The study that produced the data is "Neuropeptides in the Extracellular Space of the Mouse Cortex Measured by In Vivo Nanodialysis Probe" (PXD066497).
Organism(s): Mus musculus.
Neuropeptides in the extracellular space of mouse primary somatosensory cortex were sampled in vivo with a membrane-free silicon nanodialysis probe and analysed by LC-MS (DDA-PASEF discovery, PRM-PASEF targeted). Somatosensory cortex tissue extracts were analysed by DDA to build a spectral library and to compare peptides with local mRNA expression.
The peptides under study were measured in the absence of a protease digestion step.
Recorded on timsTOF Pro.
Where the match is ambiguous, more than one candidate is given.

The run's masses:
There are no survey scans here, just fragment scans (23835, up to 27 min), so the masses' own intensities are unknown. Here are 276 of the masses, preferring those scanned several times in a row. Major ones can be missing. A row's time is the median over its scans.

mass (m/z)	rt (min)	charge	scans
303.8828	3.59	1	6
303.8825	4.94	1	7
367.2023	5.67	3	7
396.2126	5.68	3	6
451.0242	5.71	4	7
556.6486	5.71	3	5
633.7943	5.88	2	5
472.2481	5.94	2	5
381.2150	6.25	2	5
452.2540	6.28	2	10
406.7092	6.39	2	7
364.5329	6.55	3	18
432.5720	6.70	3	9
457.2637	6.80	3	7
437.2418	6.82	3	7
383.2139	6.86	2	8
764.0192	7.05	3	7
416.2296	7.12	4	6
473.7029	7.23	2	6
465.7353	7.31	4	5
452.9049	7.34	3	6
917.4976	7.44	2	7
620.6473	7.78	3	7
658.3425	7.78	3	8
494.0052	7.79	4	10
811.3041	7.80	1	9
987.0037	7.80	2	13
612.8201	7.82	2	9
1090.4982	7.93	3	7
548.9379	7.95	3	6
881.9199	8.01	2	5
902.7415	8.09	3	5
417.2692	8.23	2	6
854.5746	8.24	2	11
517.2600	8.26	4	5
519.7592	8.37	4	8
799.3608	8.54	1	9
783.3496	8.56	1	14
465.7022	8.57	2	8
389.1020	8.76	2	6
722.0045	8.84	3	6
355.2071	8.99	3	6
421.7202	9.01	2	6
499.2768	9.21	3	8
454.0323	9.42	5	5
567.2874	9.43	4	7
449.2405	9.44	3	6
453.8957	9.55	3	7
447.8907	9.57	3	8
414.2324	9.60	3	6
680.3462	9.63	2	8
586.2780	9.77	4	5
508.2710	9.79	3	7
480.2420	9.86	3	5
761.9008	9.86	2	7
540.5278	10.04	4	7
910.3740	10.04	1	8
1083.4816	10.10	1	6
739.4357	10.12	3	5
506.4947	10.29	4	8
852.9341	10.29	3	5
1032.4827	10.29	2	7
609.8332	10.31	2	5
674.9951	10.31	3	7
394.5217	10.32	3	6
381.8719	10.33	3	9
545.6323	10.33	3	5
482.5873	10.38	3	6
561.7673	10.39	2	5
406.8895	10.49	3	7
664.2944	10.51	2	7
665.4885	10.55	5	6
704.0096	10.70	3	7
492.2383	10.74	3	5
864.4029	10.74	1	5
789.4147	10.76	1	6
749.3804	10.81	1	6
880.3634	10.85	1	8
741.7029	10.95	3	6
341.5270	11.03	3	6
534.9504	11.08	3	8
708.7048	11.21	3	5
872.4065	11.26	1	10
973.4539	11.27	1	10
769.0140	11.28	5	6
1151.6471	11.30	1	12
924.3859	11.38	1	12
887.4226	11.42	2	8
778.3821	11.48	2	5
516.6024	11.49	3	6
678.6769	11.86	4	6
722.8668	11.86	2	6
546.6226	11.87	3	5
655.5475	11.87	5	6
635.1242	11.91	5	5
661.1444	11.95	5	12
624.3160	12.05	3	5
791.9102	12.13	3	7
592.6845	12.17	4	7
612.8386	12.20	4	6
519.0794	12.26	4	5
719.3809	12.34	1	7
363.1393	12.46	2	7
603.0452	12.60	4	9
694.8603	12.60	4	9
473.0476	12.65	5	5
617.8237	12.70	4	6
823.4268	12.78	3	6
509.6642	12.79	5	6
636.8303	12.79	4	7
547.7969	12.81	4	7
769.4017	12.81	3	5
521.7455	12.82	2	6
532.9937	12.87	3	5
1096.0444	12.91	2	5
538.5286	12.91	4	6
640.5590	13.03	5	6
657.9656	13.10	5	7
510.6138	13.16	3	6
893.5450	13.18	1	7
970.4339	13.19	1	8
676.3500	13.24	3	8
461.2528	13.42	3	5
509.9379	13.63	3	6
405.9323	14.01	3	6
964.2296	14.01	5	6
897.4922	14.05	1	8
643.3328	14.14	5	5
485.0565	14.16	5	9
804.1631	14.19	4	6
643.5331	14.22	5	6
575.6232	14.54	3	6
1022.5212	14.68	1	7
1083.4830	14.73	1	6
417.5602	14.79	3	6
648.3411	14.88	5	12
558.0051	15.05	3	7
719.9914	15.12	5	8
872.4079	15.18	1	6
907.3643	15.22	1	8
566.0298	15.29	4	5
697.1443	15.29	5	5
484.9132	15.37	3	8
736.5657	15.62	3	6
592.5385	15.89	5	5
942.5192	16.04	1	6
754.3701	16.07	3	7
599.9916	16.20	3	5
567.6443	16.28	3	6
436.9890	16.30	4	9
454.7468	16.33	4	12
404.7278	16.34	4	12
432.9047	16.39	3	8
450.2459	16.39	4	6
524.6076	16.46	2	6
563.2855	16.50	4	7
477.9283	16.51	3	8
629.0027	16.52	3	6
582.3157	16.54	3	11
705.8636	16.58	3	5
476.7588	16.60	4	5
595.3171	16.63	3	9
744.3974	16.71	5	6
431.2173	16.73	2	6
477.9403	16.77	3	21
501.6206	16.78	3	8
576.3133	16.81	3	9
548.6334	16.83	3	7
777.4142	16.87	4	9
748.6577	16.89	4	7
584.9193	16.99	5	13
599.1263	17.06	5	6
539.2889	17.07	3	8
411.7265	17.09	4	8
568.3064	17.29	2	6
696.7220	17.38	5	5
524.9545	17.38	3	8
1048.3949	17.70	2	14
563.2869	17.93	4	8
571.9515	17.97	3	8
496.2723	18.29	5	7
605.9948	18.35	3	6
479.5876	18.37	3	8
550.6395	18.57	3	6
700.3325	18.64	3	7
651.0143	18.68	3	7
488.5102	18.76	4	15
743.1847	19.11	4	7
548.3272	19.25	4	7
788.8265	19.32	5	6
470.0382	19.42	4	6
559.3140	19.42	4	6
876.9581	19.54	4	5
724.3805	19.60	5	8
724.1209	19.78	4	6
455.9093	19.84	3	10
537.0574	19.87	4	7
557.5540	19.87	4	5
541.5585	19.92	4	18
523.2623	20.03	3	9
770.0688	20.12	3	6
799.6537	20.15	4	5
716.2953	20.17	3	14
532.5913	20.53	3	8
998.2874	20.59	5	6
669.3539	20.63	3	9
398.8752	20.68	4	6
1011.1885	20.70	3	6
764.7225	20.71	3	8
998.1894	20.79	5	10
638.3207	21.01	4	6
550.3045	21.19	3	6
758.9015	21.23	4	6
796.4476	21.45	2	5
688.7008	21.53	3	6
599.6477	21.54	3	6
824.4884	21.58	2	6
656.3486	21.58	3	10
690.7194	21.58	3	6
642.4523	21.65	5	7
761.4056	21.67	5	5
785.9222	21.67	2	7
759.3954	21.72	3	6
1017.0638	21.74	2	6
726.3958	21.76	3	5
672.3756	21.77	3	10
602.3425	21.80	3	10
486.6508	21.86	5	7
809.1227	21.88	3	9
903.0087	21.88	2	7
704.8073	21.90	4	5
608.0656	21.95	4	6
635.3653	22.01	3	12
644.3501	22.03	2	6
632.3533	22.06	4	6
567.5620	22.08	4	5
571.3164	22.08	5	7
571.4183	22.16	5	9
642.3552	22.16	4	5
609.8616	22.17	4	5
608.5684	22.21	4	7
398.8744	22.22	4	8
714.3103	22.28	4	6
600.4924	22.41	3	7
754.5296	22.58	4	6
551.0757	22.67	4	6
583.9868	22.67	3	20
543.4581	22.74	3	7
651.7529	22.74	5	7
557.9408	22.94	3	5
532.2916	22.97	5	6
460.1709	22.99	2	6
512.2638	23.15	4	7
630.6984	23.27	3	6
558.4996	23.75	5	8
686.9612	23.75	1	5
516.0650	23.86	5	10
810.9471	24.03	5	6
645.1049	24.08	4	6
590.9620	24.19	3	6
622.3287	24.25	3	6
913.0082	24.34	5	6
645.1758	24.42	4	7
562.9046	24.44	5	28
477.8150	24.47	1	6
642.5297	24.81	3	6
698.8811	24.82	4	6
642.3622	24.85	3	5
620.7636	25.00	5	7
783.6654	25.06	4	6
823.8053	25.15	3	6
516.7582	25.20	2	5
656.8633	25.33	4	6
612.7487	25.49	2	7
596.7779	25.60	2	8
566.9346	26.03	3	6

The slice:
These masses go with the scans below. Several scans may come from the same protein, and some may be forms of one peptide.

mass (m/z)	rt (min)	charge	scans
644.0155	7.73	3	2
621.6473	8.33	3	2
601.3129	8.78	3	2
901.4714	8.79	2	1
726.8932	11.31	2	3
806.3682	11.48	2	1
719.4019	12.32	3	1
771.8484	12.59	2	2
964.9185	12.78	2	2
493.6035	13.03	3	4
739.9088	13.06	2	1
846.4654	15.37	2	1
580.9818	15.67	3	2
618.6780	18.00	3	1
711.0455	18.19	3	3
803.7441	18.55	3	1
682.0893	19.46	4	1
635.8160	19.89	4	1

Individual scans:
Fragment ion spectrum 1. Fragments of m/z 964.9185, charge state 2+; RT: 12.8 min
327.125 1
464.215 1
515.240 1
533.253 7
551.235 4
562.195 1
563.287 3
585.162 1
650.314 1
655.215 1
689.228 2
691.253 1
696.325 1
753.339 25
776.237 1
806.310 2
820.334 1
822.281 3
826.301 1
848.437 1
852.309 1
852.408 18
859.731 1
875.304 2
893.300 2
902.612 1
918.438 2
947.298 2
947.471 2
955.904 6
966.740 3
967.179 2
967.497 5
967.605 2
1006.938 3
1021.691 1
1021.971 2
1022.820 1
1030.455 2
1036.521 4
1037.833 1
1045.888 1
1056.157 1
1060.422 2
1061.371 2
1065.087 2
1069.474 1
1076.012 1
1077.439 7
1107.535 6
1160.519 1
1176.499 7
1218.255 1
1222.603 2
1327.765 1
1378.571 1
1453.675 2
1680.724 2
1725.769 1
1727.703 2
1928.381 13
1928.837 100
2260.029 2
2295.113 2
Assigned peaks:
ion	m/z
y5	533.25
y6	696.33
y7	753.34
y8	852.41
y10	1036.52
y12	1222.60
y14	1453.68
b8	822.28
b9	893.30
b11	1077.44
b12	1176.50
y5-H2O	515.24
y9-H2O	947.47
b7-H2O	689.23
b9-H2O	875.30
b11-NH3	1060.42
b14-H2O	1378.57
precursor-H2O^2	955.90
precursor	1928.84
GYKD internal	464.22
Call: MADGTCQDAAIVGYKDSPS (fairly high, 90%)

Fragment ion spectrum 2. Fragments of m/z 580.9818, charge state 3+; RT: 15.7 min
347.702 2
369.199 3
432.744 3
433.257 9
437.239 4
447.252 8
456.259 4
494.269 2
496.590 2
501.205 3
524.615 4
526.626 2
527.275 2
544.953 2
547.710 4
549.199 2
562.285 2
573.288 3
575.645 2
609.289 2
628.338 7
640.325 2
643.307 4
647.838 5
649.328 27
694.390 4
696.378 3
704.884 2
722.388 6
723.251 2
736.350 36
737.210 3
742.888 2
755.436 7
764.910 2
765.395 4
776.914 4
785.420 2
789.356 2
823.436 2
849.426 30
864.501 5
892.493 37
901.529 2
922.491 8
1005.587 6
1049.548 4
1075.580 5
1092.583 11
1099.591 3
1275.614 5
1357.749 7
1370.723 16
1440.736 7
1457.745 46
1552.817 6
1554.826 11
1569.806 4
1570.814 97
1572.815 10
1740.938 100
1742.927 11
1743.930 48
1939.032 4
Assigned peaks:
ion	m/z
y5	649.33
y6	736.35
y7	849.43
y9	1099.59
y10^2	628.34
y11	1370.72
y12	1457.75
y13	1570.81
b7	755.44
b8	892.49
b9	1005.59
y12-NH3	1440.74
y13-H2O	1552.82
y13-H2O^2	776.91
b10-NH3	1075.58
b13-NH3^2	722.39
a8	864.50
precursor	1740.94
Call: GLLSDRLHISPDRVY (high, 99%)

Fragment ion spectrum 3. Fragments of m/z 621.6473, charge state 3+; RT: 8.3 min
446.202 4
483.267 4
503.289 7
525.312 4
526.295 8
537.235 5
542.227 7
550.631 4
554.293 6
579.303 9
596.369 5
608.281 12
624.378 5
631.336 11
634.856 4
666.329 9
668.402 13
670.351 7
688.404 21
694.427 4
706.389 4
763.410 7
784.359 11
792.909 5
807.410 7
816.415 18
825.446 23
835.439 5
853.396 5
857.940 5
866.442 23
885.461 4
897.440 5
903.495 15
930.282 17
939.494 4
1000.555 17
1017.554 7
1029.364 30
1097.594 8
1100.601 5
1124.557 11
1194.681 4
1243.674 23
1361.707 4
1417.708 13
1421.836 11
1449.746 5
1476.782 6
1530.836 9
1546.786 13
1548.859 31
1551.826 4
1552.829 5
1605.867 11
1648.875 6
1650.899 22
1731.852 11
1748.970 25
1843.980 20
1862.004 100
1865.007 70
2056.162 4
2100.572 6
Assigned peaks:
ion	m/z
y4	542.23
y6	784.36
y7	897.44
y10	1124.56
y13	1417.71
y14	1546.79
y16	1731.85
y16^2	866.44
b4	446.20
b9	853.40
b15	1552.83
y16-NH3^2	857.94
Call: MGKEGVHGGLINKKCYE (fairly high, 90%)

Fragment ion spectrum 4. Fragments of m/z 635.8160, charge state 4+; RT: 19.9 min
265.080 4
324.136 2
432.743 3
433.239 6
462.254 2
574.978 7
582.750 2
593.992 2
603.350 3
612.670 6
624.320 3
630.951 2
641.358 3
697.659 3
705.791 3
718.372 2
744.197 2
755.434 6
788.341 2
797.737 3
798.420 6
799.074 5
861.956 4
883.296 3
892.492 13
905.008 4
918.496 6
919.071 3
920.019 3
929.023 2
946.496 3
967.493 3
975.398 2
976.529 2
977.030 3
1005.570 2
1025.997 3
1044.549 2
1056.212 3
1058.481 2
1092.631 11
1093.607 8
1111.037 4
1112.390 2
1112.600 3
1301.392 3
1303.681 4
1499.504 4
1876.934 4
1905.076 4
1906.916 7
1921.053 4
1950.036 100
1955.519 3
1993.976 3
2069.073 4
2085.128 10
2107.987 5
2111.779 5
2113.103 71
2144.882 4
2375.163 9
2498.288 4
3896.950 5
Compared with scan 2, this peptide measures about 799.31 Da heavier. Recurring here: that scan's b7, b8 and b9.
Assigned peaks:
ion	m/z
y2	265.08
b7	755.43
b8	892.49
b9	1005.57
b10	1092.63
b15^2	861.96
b15^3	574.98
b16^2	918.50
b16^3	612.67
b17	1950.04
b18	2113.10
b20^3	797.74
Call: GLLSDRLHISPDRVYINYYDM (high, 99%)

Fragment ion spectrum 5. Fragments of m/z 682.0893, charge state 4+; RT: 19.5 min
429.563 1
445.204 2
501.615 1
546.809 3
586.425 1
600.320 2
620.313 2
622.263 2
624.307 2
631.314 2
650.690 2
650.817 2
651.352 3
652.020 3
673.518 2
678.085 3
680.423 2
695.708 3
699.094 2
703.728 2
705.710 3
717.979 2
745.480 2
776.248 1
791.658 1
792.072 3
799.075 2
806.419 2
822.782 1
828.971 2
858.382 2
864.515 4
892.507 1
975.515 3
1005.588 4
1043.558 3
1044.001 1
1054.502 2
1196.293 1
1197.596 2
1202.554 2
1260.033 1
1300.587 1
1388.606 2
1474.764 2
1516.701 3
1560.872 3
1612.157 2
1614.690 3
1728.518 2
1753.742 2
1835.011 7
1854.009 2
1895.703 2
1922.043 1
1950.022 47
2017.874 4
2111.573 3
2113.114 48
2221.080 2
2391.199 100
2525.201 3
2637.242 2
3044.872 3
Against scan 4, this peptide measures about 185.09 Da heavier. The peaks in common include that scan's b8, b9, b17 and b18.
Assigned peaks:
ion	m/z
b8	892.51
b9	1005.59
b10^2	546.81
b17	1950.02
b17^2	975.52
b17^3	650.69
b18	2113.11
b20	2391.20
a17	1922.04
PDRVY internal	631.31
Call: GLLSDRLHISPDRVYINYYDMNA (fairly high, 90%)

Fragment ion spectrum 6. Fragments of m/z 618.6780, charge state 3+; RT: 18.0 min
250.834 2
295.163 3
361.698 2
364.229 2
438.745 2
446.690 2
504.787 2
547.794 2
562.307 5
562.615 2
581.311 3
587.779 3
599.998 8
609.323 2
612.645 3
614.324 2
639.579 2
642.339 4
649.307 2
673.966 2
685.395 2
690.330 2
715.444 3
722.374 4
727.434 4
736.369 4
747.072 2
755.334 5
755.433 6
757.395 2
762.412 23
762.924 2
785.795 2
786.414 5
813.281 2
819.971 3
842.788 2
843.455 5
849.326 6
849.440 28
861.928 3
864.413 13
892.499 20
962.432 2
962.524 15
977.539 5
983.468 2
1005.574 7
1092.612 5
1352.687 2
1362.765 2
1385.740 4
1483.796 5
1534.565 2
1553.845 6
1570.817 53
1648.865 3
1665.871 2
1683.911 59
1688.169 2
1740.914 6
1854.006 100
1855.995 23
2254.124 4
Against scan 2, the neutral mass is about 113.09 Da heavier. Recurring here: scan 2's b7, b8 and b9. Moved by the same mass: scan 2's y5 to 762.41 (y6 here), y6 to 849.44 (y7 here), y7 to 962.52 (y8 here), y11 to 1483.80 (y12 here), y12 to 1570.82 (y13 here).
Assigned peaks:
ion	m/z
y2	295.16
y6	762.41
y7	849.44
y8	962.52
y12	1483.80
y13	1570.82
y14	1683.91
b7	755.43
b8	892.50
b9	1005.57
b10	1092.61
y14-H2O	1665.87
b13-NH3^2	722.37
precursor	1854.01
LHI internal	364.23
Call: GLLSDRLHISPDRVYI (high, 99%)

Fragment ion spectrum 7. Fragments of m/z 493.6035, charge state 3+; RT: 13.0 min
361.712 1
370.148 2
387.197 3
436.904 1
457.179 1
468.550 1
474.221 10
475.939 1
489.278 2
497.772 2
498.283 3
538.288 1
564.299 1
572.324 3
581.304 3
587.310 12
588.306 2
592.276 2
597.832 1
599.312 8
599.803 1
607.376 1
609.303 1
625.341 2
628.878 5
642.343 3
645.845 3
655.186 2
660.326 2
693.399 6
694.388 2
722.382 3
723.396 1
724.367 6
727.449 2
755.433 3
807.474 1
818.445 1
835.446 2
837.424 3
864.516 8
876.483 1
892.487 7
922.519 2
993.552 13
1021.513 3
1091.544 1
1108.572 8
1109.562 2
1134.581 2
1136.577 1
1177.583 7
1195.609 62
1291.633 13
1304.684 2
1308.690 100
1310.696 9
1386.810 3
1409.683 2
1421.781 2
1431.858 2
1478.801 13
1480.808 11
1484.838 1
Compared with scan 2, this peptide measures about 262.13 Da lighter. Recurring here: that scan's b7 and b8. Shifted by that mass: scan 2's y5 to 387.20 (y3 here), y6 to 474.22 (y4 here), y11 to 1108.57 (y9 here), y12 to 1195.61 (y10 here), y13 to 1308.69 (y11 here).
Assigned peaks:
ion	m/z
y3	387.20
y4	474.22
y5	587.31
y6	724.37
y8	993.55
y9	1108.57
y10	1195.61
y11	1308.69
y11^3	436.90
y12	1421.78
b7	755.43
b8	892.49
b12	1304.68
y9-NH3	1091.54
y11-H2O^2	645.85
b10-NH3^2	538.29
precursor	1478.80
Call: GLLSDRLHISPDR (high, 99%)

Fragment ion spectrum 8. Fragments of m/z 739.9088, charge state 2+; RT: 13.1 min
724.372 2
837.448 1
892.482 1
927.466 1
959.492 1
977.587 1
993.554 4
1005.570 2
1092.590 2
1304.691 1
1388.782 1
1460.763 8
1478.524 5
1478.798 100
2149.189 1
Same neutral mass as scan 7, at another charge and at about the same time. Shared peaks include scan 7's b12, y6 and y8.
Assigned peaks:
ion	m/z
y6	724.37
y7	837.45
y8	993.55
b9	1005.57
b12	1304.69
a9	977.59
precursor	1478.80
Call: GLLSDRLHISPDR (fairly high, 90%)

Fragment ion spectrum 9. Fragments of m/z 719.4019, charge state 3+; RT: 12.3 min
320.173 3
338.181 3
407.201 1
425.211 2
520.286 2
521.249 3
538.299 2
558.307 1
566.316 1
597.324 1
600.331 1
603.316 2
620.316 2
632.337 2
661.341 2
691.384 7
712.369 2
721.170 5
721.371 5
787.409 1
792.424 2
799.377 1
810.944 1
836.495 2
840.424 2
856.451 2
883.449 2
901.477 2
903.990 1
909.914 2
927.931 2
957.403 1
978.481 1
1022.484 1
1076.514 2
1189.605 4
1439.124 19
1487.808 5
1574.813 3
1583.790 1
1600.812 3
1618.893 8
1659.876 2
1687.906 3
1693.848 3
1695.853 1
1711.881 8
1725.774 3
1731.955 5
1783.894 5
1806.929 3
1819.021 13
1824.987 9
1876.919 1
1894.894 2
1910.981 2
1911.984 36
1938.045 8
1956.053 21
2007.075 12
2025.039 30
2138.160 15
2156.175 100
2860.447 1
Assigned peaks:
ion	m/z
y15	1618.89
y16	1731.96
y17	1819.02
y18	1956.05
b3	338.18
b4	425.21
b5	538.30
b8	836.50
b13^2	632.34
b17	1783.89
b18	1911.98
y10-NH3	1189.61
y17-NH3^2	901.48
y18-H2O	1938.05
b3-H2O	320.17
b4-H2O	407.20
b5-H2O	520.29
b12-H2O^2	566.32
b16-NH3^2	840.42
b17-H2O^2	883.45
b19-H2O	2007.08
precursor	2156.18
Call: SLHSIGKIGGAQNRNYSKLL (fairly high, 90%)

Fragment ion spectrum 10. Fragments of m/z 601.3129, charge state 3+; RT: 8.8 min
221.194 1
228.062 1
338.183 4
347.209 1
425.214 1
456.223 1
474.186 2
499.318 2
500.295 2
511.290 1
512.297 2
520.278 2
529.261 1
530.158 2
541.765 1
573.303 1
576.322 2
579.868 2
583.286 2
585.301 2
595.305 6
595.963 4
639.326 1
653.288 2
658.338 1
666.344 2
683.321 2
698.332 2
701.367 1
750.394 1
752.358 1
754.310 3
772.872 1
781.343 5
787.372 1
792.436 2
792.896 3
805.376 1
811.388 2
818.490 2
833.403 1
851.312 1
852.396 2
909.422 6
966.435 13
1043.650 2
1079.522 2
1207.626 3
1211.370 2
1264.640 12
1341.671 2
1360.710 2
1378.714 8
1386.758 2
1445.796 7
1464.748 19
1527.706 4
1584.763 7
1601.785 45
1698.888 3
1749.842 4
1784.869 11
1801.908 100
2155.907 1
Compared with scan 9, this peptide measures about 354.27 Da lighter. Shared peaks include that scan's b3 and b4. Moved by the same mass: scan 9's y15 to 1264.64 (y12 here), y17 to 1464.75 (y14 here), y18 to 1601.79 (y15 here).
Assigned peaks:
ion	m/z
y5	653.29
y7	852.40
y8	909.42
y9	966.44
y10	1079.52
y11	1207.63
y12	1264.64
y14	1464.75
y15	1601.79
b3	338.18
b4	425.21
b11^2	511.29
y13-NH3	1360.71
y15-NH3	1584.76
y15-NH3^2	792.90
b5-H2O	520.28
b8-H2O	818.49
precursor-H2O^3	595.31
Call: SLHSIGKIGGAQNRNYS (high, 99%)

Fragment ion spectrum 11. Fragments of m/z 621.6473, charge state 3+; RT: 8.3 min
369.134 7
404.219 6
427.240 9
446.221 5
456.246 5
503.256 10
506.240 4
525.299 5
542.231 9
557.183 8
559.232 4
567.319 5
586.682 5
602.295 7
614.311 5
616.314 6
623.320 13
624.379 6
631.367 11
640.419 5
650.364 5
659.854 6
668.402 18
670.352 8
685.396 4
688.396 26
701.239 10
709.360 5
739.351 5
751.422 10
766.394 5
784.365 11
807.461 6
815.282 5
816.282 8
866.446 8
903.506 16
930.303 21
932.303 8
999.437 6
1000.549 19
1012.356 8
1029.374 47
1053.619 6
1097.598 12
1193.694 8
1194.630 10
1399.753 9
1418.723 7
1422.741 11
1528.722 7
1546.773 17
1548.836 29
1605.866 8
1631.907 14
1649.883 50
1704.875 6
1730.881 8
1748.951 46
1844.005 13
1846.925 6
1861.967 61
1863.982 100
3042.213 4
Same precursor as scan 3 and at about the same time. Shared peaks include scan 3's y4, y6, y14 and y16^2.
Assigned peaks:
ion	m/z
y4	542.23
y6	784.37
y13^2	709.36
y14	1546.77
y16^2	866.45
b6	602.30
b7	739.35
Call: MGKEGVHGGLINKKCYE (fairly high, 90%)

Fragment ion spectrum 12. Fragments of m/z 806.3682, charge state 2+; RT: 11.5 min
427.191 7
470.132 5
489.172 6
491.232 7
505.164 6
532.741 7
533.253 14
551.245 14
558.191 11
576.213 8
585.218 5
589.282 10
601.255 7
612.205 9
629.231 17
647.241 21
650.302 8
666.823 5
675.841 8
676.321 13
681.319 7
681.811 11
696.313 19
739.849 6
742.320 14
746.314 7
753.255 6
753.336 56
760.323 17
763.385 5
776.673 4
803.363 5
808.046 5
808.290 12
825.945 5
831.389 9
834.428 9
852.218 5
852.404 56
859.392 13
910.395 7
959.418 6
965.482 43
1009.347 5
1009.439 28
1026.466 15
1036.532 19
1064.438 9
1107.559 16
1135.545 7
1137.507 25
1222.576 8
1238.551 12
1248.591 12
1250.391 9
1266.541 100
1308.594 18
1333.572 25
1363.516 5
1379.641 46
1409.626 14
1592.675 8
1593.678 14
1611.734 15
Compared with scan 1, this peptide measures about 317.10 Da lighter. Recurring here: scan 1's y5, y6, y7, y8, y10 and y12. Moved by the same mass: that scan's b11 to 760.32 (b8 here), b12 to 859.39 (b9 here).
Assigned peaks:
ion	m/z
y5	533.25
y6	696.31
y7	753.34
y8	852.40
y9	965.48
y10	1036.53
y11	1107.56
y12	1222.58
b5	505.16
b7	647.24
b8	760.32
b9	859.39
b14	1409.63
y13-H2O^2	666.82
b6-H2O	558.19
b7-H2O	629.23
b8-H2O	742.32
Call: GTCQDAAIVGYKDSPS (high, 99%)

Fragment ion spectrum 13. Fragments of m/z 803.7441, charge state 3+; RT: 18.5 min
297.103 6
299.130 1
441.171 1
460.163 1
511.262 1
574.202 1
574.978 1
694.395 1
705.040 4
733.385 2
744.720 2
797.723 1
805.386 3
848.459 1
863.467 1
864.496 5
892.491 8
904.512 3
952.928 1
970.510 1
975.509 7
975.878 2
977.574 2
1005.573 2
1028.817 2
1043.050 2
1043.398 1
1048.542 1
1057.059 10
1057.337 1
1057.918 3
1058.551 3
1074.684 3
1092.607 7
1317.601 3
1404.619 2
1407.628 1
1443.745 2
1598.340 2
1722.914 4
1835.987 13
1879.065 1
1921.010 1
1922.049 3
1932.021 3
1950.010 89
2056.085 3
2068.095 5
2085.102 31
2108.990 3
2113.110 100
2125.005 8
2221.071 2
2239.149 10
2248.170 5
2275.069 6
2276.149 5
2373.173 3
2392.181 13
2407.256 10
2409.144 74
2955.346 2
Compared with scan 4, the neutral mass is about 131.02 Da lighter. Shared peaks include that scan's b8, b9, b10, b17 and b18.
Assigned peaks:
ion	m/z
y2	297.10
y3	460.16
y4	574.20
y10	1317.60
y11	1404.62
y18	2239.15
b8	892.49
b9	1005.57
b10	1092.61
b15	1722.91
b16	1835.99
b17	1950.01
b17^2	975.51
b18	2113.11
b18^2	1057.06
b19	2276.15
y17-NH3	2108.99
y18-H2O	2221.07
b13-NH3	1443.75
b17-H2O	1932.02
b18-NH3^2	1048.54
a8	864.50
a9	977.57
a17	1922.05
a18	2085.10
a19	2248.17
precursor-H2O^3	797.72
NYY internal	441.17
Call: GLLSDRLHISPDRVYINYYD (fairly high, 90%)

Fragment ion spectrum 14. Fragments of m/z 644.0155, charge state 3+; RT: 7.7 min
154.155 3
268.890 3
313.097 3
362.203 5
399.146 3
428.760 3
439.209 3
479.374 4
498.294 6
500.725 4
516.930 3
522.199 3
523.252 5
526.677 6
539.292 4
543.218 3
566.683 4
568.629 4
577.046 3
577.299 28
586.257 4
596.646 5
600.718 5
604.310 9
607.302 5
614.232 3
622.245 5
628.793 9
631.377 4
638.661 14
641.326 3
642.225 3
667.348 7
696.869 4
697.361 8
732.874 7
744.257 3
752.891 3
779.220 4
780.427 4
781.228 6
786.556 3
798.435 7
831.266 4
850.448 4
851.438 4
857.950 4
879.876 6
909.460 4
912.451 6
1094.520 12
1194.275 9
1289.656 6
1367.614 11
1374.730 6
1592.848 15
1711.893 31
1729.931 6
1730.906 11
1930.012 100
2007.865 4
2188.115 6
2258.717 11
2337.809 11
Assigned peaks:
ion	m/z
y5	667.35
y7	909.46
y10	1094.52
y11^2	604.31
y13^2	696.87
y15	1592.85
y16	1729.93
y13-H2O	1374.73
y16-H2O	1711.89
b6-H2O	577.30
precursor	1930.01
Call: SLHSIGKIGGAQNRNYSK (fairly high, 90%)

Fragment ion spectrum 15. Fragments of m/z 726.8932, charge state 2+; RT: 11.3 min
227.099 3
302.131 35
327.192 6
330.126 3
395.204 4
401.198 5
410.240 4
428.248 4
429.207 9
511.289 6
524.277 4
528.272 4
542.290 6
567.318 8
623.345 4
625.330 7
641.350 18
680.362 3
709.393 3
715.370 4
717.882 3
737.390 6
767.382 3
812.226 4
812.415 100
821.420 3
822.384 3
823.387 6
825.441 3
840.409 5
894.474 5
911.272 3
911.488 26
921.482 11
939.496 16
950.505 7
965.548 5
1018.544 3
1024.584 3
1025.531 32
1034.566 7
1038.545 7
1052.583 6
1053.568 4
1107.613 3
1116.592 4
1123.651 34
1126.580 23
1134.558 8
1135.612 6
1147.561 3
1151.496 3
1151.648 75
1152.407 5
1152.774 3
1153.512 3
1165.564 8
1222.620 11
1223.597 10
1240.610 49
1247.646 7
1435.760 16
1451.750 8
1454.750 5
Assigned peaks:
ion	m/z
y3	302.13
y4	401.20
y7	715.37
y8	812.42
y9	911.49
y10	1025.53
y11	1126.58
y12	1240.61
b4	428.25
b5	542.29
b6	641.35
b9	965.55
b10	1052.58
b11	1151.65
y12-H2O	1222.62
y12-NH3	1223.60
b4-H2O	410.24
b5-H2O	524.28
b6-H2O	623.35
b10-H2O	1034.57
b11-H2O^2	567.32
b13-H2O^2	680.36
a10	1024.58
a11	1123.65
precursor-H2O^2	717.88
PE internal	227.10
VNTN internal	429.21
Call: IVNTNVPRASVPEG (high, 99%)

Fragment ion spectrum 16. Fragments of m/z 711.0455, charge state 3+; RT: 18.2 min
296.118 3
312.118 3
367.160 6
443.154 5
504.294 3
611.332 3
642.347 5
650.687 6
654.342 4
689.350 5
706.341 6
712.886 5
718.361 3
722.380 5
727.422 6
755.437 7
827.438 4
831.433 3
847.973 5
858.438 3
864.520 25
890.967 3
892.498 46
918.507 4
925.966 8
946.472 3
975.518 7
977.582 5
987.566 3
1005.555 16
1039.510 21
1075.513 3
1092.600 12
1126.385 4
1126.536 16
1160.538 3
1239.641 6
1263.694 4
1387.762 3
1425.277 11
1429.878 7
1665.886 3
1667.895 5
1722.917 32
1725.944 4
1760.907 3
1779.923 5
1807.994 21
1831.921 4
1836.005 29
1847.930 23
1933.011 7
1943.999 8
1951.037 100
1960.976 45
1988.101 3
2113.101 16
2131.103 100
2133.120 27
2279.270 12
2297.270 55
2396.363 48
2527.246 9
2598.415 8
Against scan 6, this peptide measures about 277.10 Da heavier. Shared peaks include scan 6's b7, b8 and b10. Shifted by that mass: that scan's y6 to 1039.51 (y8 here), y7 to 1126.54 (y9 here), y8 to 1239.64 (y10 here), y12 to 1760.91 (y14 here), y13 to 1847.93 (y15 here).
Assigned peaks:
ion	m/z
y2	296.12
y6	827.44
y8	1039.51
y9	1126.54
y10	1239.64
y14	1760.91
y15	1847.93
y16	1960.98
y16^3	654.34
b6	642.35
b7	755.44
b8	892.50
b10	1092.60
b15	1722.92
b16	1836.01
b16^2	918.51
b17^2	975.52
y16-NH3	1944.00
b9-H2O	987.57
b13-NH3^2	722.38
b17-NH3	1933.01
Call: GLLSDRLHISPDRVYINY (high, 99%)

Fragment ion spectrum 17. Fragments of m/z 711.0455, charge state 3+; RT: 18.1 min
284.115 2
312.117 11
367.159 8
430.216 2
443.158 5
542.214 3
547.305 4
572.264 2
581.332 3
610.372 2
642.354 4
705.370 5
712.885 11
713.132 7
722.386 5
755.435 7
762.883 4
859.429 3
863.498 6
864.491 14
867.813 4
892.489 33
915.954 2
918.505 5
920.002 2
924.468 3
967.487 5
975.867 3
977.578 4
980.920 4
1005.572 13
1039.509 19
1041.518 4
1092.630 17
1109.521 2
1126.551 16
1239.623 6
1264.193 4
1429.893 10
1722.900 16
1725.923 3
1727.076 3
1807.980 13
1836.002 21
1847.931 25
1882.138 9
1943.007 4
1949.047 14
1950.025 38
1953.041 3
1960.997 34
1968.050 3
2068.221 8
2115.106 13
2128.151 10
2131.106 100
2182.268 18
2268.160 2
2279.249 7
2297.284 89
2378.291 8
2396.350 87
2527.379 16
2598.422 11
Same precursor as scan 16 and at about the same time. Recurring here: scan 16's b15, b16, b16^2, y8, y9, y10, y15 and y16.
Assigned peaks:
ion	m/z
y4	572.26
y8	1039.51
y9	1126.55
y10	1239.62
y15	1847.93
y15^2	924.47
y16	1961.00
b6	642.35
b7	755.44
b8	892.49
b9	1005.57
b10	1092.63
b15	1722.90
b16	1836.00
b16^2	918.51
b17	1950.03
y9-NH3	1109.52
y15-NH3^2	915.95
y16-H2O	1943.01
b13-NH3^2	722.39
a8	864.49
a9	977.58
precursor-NH3^3	705.37
precursor	2131.11
Call: GLLSDRLHISPDRVYINY (high, 99%)

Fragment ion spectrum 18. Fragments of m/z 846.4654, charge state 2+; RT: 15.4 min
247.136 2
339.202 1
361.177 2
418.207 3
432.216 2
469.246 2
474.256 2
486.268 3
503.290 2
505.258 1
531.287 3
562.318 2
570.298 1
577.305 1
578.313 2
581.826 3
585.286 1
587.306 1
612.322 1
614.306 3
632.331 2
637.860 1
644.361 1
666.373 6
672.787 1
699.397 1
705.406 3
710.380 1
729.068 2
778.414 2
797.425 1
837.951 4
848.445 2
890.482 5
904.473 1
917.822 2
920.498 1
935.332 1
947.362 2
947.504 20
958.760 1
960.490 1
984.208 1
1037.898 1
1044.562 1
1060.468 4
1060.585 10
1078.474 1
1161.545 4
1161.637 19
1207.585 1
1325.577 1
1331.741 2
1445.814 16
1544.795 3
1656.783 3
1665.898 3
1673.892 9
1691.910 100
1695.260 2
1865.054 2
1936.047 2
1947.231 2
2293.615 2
Assigned peaks:
ion	m/z
y5	577.31
y6	705.41
y8	890.48
y9	947.50
y9^2	474.26
y10	1060.59
y11	1161.64
y12^2	637.86
y13	1331.74
y13^2	666.37
b4	418.21
b5	531.29
b6	632.33
precursor-NH3^2	837.95
precursor	1691.91
Call: FVNGLTLGGQKCSVIR (high, 99%)

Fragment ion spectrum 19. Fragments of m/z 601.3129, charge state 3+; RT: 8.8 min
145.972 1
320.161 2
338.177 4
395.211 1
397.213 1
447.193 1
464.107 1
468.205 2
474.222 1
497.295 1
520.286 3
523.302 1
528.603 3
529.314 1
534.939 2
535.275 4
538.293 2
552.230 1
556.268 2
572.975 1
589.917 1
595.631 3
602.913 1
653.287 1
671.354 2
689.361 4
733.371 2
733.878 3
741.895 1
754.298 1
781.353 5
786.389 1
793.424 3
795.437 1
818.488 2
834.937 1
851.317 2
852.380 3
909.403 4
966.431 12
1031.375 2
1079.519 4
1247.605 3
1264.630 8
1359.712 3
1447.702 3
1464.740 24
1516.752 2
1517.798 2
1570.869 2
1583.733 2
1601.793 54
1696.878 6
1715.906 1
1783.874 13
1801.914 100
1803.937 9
The same precursor as scan 10 and at about the same time. Shared peaks include that scan's y5, y7, y8, y9, y10, y12, y14 and y15.
Assigned peaks:
ion	m/z
y5	653.29
y6	781.35
y7	852.38
y8	909.40
y9	966.43
y10	1079.52
y12	1264.63
y13^2	689.36
y14	1464.74
y15	1601.79
b3	338.18
b5	538.29
b16	1696.88
y12-NH3	1247.61
y13-H2O	1359.71
y14-NH3	1447.70
b5-H2O	520.29
b8-H2O	818.49
precursor-NH3^3	595.63
precursor	1801.91
Call: SLHSIGKIGGAQNRNYS (high, 99%)

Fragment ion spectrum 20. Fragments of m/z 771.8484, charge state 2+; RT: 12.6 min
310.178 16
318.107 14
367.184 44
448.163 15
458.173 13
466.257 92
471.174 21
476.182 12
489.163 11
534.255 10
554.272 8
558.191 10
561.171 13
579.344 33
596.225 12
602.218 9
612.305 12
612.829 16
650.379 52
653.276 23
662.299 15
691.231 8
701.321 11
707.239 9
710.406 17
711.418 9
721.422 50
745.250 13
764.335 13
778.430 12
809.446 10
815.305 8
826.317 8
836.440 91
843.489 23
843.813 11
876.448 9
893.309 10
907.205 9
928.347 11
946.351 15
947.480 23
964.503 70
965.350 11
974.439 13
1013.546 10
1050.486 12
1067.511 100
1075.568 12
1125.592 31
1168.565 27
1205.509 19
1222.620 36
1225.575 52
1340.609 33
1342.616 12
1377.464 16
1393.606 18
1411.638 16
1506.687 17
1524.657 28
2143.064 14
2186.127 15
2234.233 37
Against scan 1, this peptide measures about 386.14 Da lighter. Shared peaks include that scan's b9. Moved by the same mass: that scan's y6 to 310.18 (y2 here), y8 to 466.26 (y4 here), y10 to 650.38 (y6 here), y14 to 1067.51 (y10 here).
Assigned peaks:
ion	m/z
y2	310.18
y4	466.26
y5	579.34
y6	650.38
y7	721.42
y8	836.44
y9	964.50
y10	1067.51
y10^2	534.26
y11	1168.57
y12	1225.58
y13	1340.61
y14	1411.64
b3	318.11
b5	476.18
b7	707.24
b9	893.31
y9-NH3	947.48
y10-NH3	1050.49
y13-NH3^2	662.30
y14-H2O	1393.61
b5-H2O	458.17
b6-H2O	561.17
b10-H2O	946.35
Call: MADGTCQDAAIVGYK (high, 99%)

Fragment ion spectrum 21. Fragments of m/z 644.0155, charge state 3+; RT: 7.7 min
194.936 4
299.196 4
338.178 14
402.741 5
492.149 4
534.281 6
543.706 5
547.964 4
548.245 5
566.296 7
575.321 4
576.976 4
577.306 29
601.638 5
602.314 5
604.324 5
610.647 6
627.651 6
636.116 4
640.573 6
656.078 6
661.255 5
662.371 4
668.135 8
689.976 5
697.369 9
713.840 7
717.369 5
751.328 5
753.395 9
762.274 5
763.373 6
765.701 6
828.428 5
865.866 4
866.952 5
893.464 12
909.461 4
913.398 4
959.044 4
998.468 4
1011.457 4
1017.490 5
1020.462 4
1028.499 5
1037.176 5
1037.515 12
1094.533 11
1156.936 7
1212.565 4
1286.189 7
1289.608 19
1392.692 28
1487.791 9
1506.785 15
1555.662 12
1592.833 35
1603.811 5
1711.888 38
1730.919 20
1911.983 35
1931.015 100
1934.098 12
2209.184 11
Same precursor as scan 14 and at about the same time. Recurring here: that scan's y7, y10, y11^2 and y15.
Assigned peaks:
ion	m/z
y7	909.46
y9	1037.52
y10	1094.53
y11^2	604.32
y15	1592.83
b3	338.18
b12^2	575.32
y6-H2O	763.37
y14-H2O	1487.79
y16-H2O	1711.89
b6-H2O	577.31
Call: SLHSIGKIGGAQNRNYSK (fairly high, 90%)

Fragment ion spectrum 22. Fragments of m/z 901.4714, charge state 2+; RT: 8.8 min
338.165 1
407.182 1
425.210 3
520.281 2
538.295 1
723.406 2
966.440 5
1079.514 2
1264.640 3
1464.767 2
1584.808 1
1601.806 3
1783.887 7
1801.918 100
The same neutral mass as scan 10, at another charge and at about the same time. The peaks in common include scan 10's b4, y9, y10, y12, y14 and y15.
Assigned peaks:
ion	m/z
y9	966.44
y10	1079.51
y12	1264.64
y14	1464.77
y15	1601.81
b4	425.21
b5	538.30
b7	723.41
y15-NH3	1584.81
b5-H2O	520.28
precursor	1801.92
Call: SLHSIGKIGGAQNRNYS (fairly high, 90%)

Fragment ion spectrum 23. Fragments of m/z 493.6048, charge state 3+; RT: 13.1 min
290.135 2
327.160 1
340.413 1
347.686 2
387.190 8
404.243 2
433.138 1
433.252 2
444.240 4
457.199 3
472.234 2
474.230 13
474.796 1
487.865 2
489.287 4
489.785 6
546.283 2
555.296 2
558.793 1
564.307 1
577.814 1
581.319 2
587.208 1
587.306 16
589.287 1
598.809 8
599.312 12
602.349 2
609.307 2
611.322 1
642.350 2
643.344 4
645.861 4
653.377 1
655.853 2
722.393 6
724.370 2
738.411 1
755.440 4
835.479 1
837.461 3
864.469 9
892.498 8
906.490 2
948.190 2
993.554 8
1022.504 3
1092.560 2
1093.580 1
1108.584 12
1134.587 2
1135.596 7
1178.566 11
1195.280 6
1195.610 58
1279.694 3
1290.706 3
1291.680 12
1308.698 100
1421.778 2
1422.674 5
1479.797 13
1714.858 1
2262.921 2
The same precursor as scan 7 and at about the same time. Shared peaks include that scan's y4, y5, y6, y8, y9, y10, y11 and y12.
Assigned peaks:
ion	m/z
y4	474.23
y5	587.31
y6	724.37
y7	837.46
y8	993.55
y9	1108.58
y10	1195.61
y11	1308.70
y12	1421.78
b6	642.35
b7	755.44
b8	892.50
y4-NH3	457.20
y9-NH3^2	546.28
y11-H2O	1290.71
y11-NH3	1291.68
b7-NH3	738.41
Call: GLLSDRLHISPDR (high, 99%)

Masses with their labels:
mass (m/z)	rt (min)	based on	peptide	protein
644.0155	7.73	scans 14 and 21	SLHSIGKIGGAQNRNYSK	Mif
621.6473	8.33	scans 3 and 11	MGKEGVHGGLINKKCYE	Pfn1
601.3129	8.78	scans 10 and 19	SLHSIGKIGGAQNRNYS	Mif
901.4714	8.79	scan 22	SLHSIGKIGGAQNRNYS	Mif
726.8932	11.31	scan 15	IVNTNVPRASVPEG	Mif
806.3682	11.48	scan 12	GTCQDAAIVGYKDSPS	Pfn1
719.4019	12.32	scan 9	SLHSIGKIGGAQNRNYSKLL	Mif
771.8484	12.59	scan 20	MADGTCQDAAIVGYK	Pfn1
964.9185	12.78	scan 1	MADGTCQDAAIVGYKDSPS	Pfn1
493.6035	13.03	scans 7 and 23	GLLSDRLHISPDR	Mif
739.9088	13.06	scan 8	GLLSDRLHISPDR	Mif
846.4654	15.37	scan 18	FVNGLTLGGQKCSVIR	Pfn1
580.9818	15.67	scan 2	GLLSDRLHISPDRVY	Mif
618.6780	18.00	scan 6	GLLSDRLHISPDRVYI	Mif
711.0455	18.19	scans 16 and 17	GLLSDRLHISPDRVYINY	Mif
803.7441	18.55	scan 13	GLLSDRLHISPDRVYINYYD	Mif
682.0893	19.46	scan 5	GLLSDRLHISPDRVYINYYDMNA	Mif
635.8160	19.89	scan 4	GLLSDRLHISPDRVYINYYDM	Mif

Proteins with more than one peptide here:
- Scans 1, 3, 11, 12, 18 and 20: 5 peptides of Profilin-1 (Pfn1, P62962). These scans cover residues 12-30, 60-75 and 114-130 of its 140 residues.
- Scans 2, 4, 5, 6, 7, 8, 9, 10, 13, 14, 15, 16, 17, 19, 21, 22 and 23: 11 peptides of Macrophage migration inhibitory factor (Mif, P34884). These scans cover residues 5-18, 61-80 and 82-104 of its 115 residues.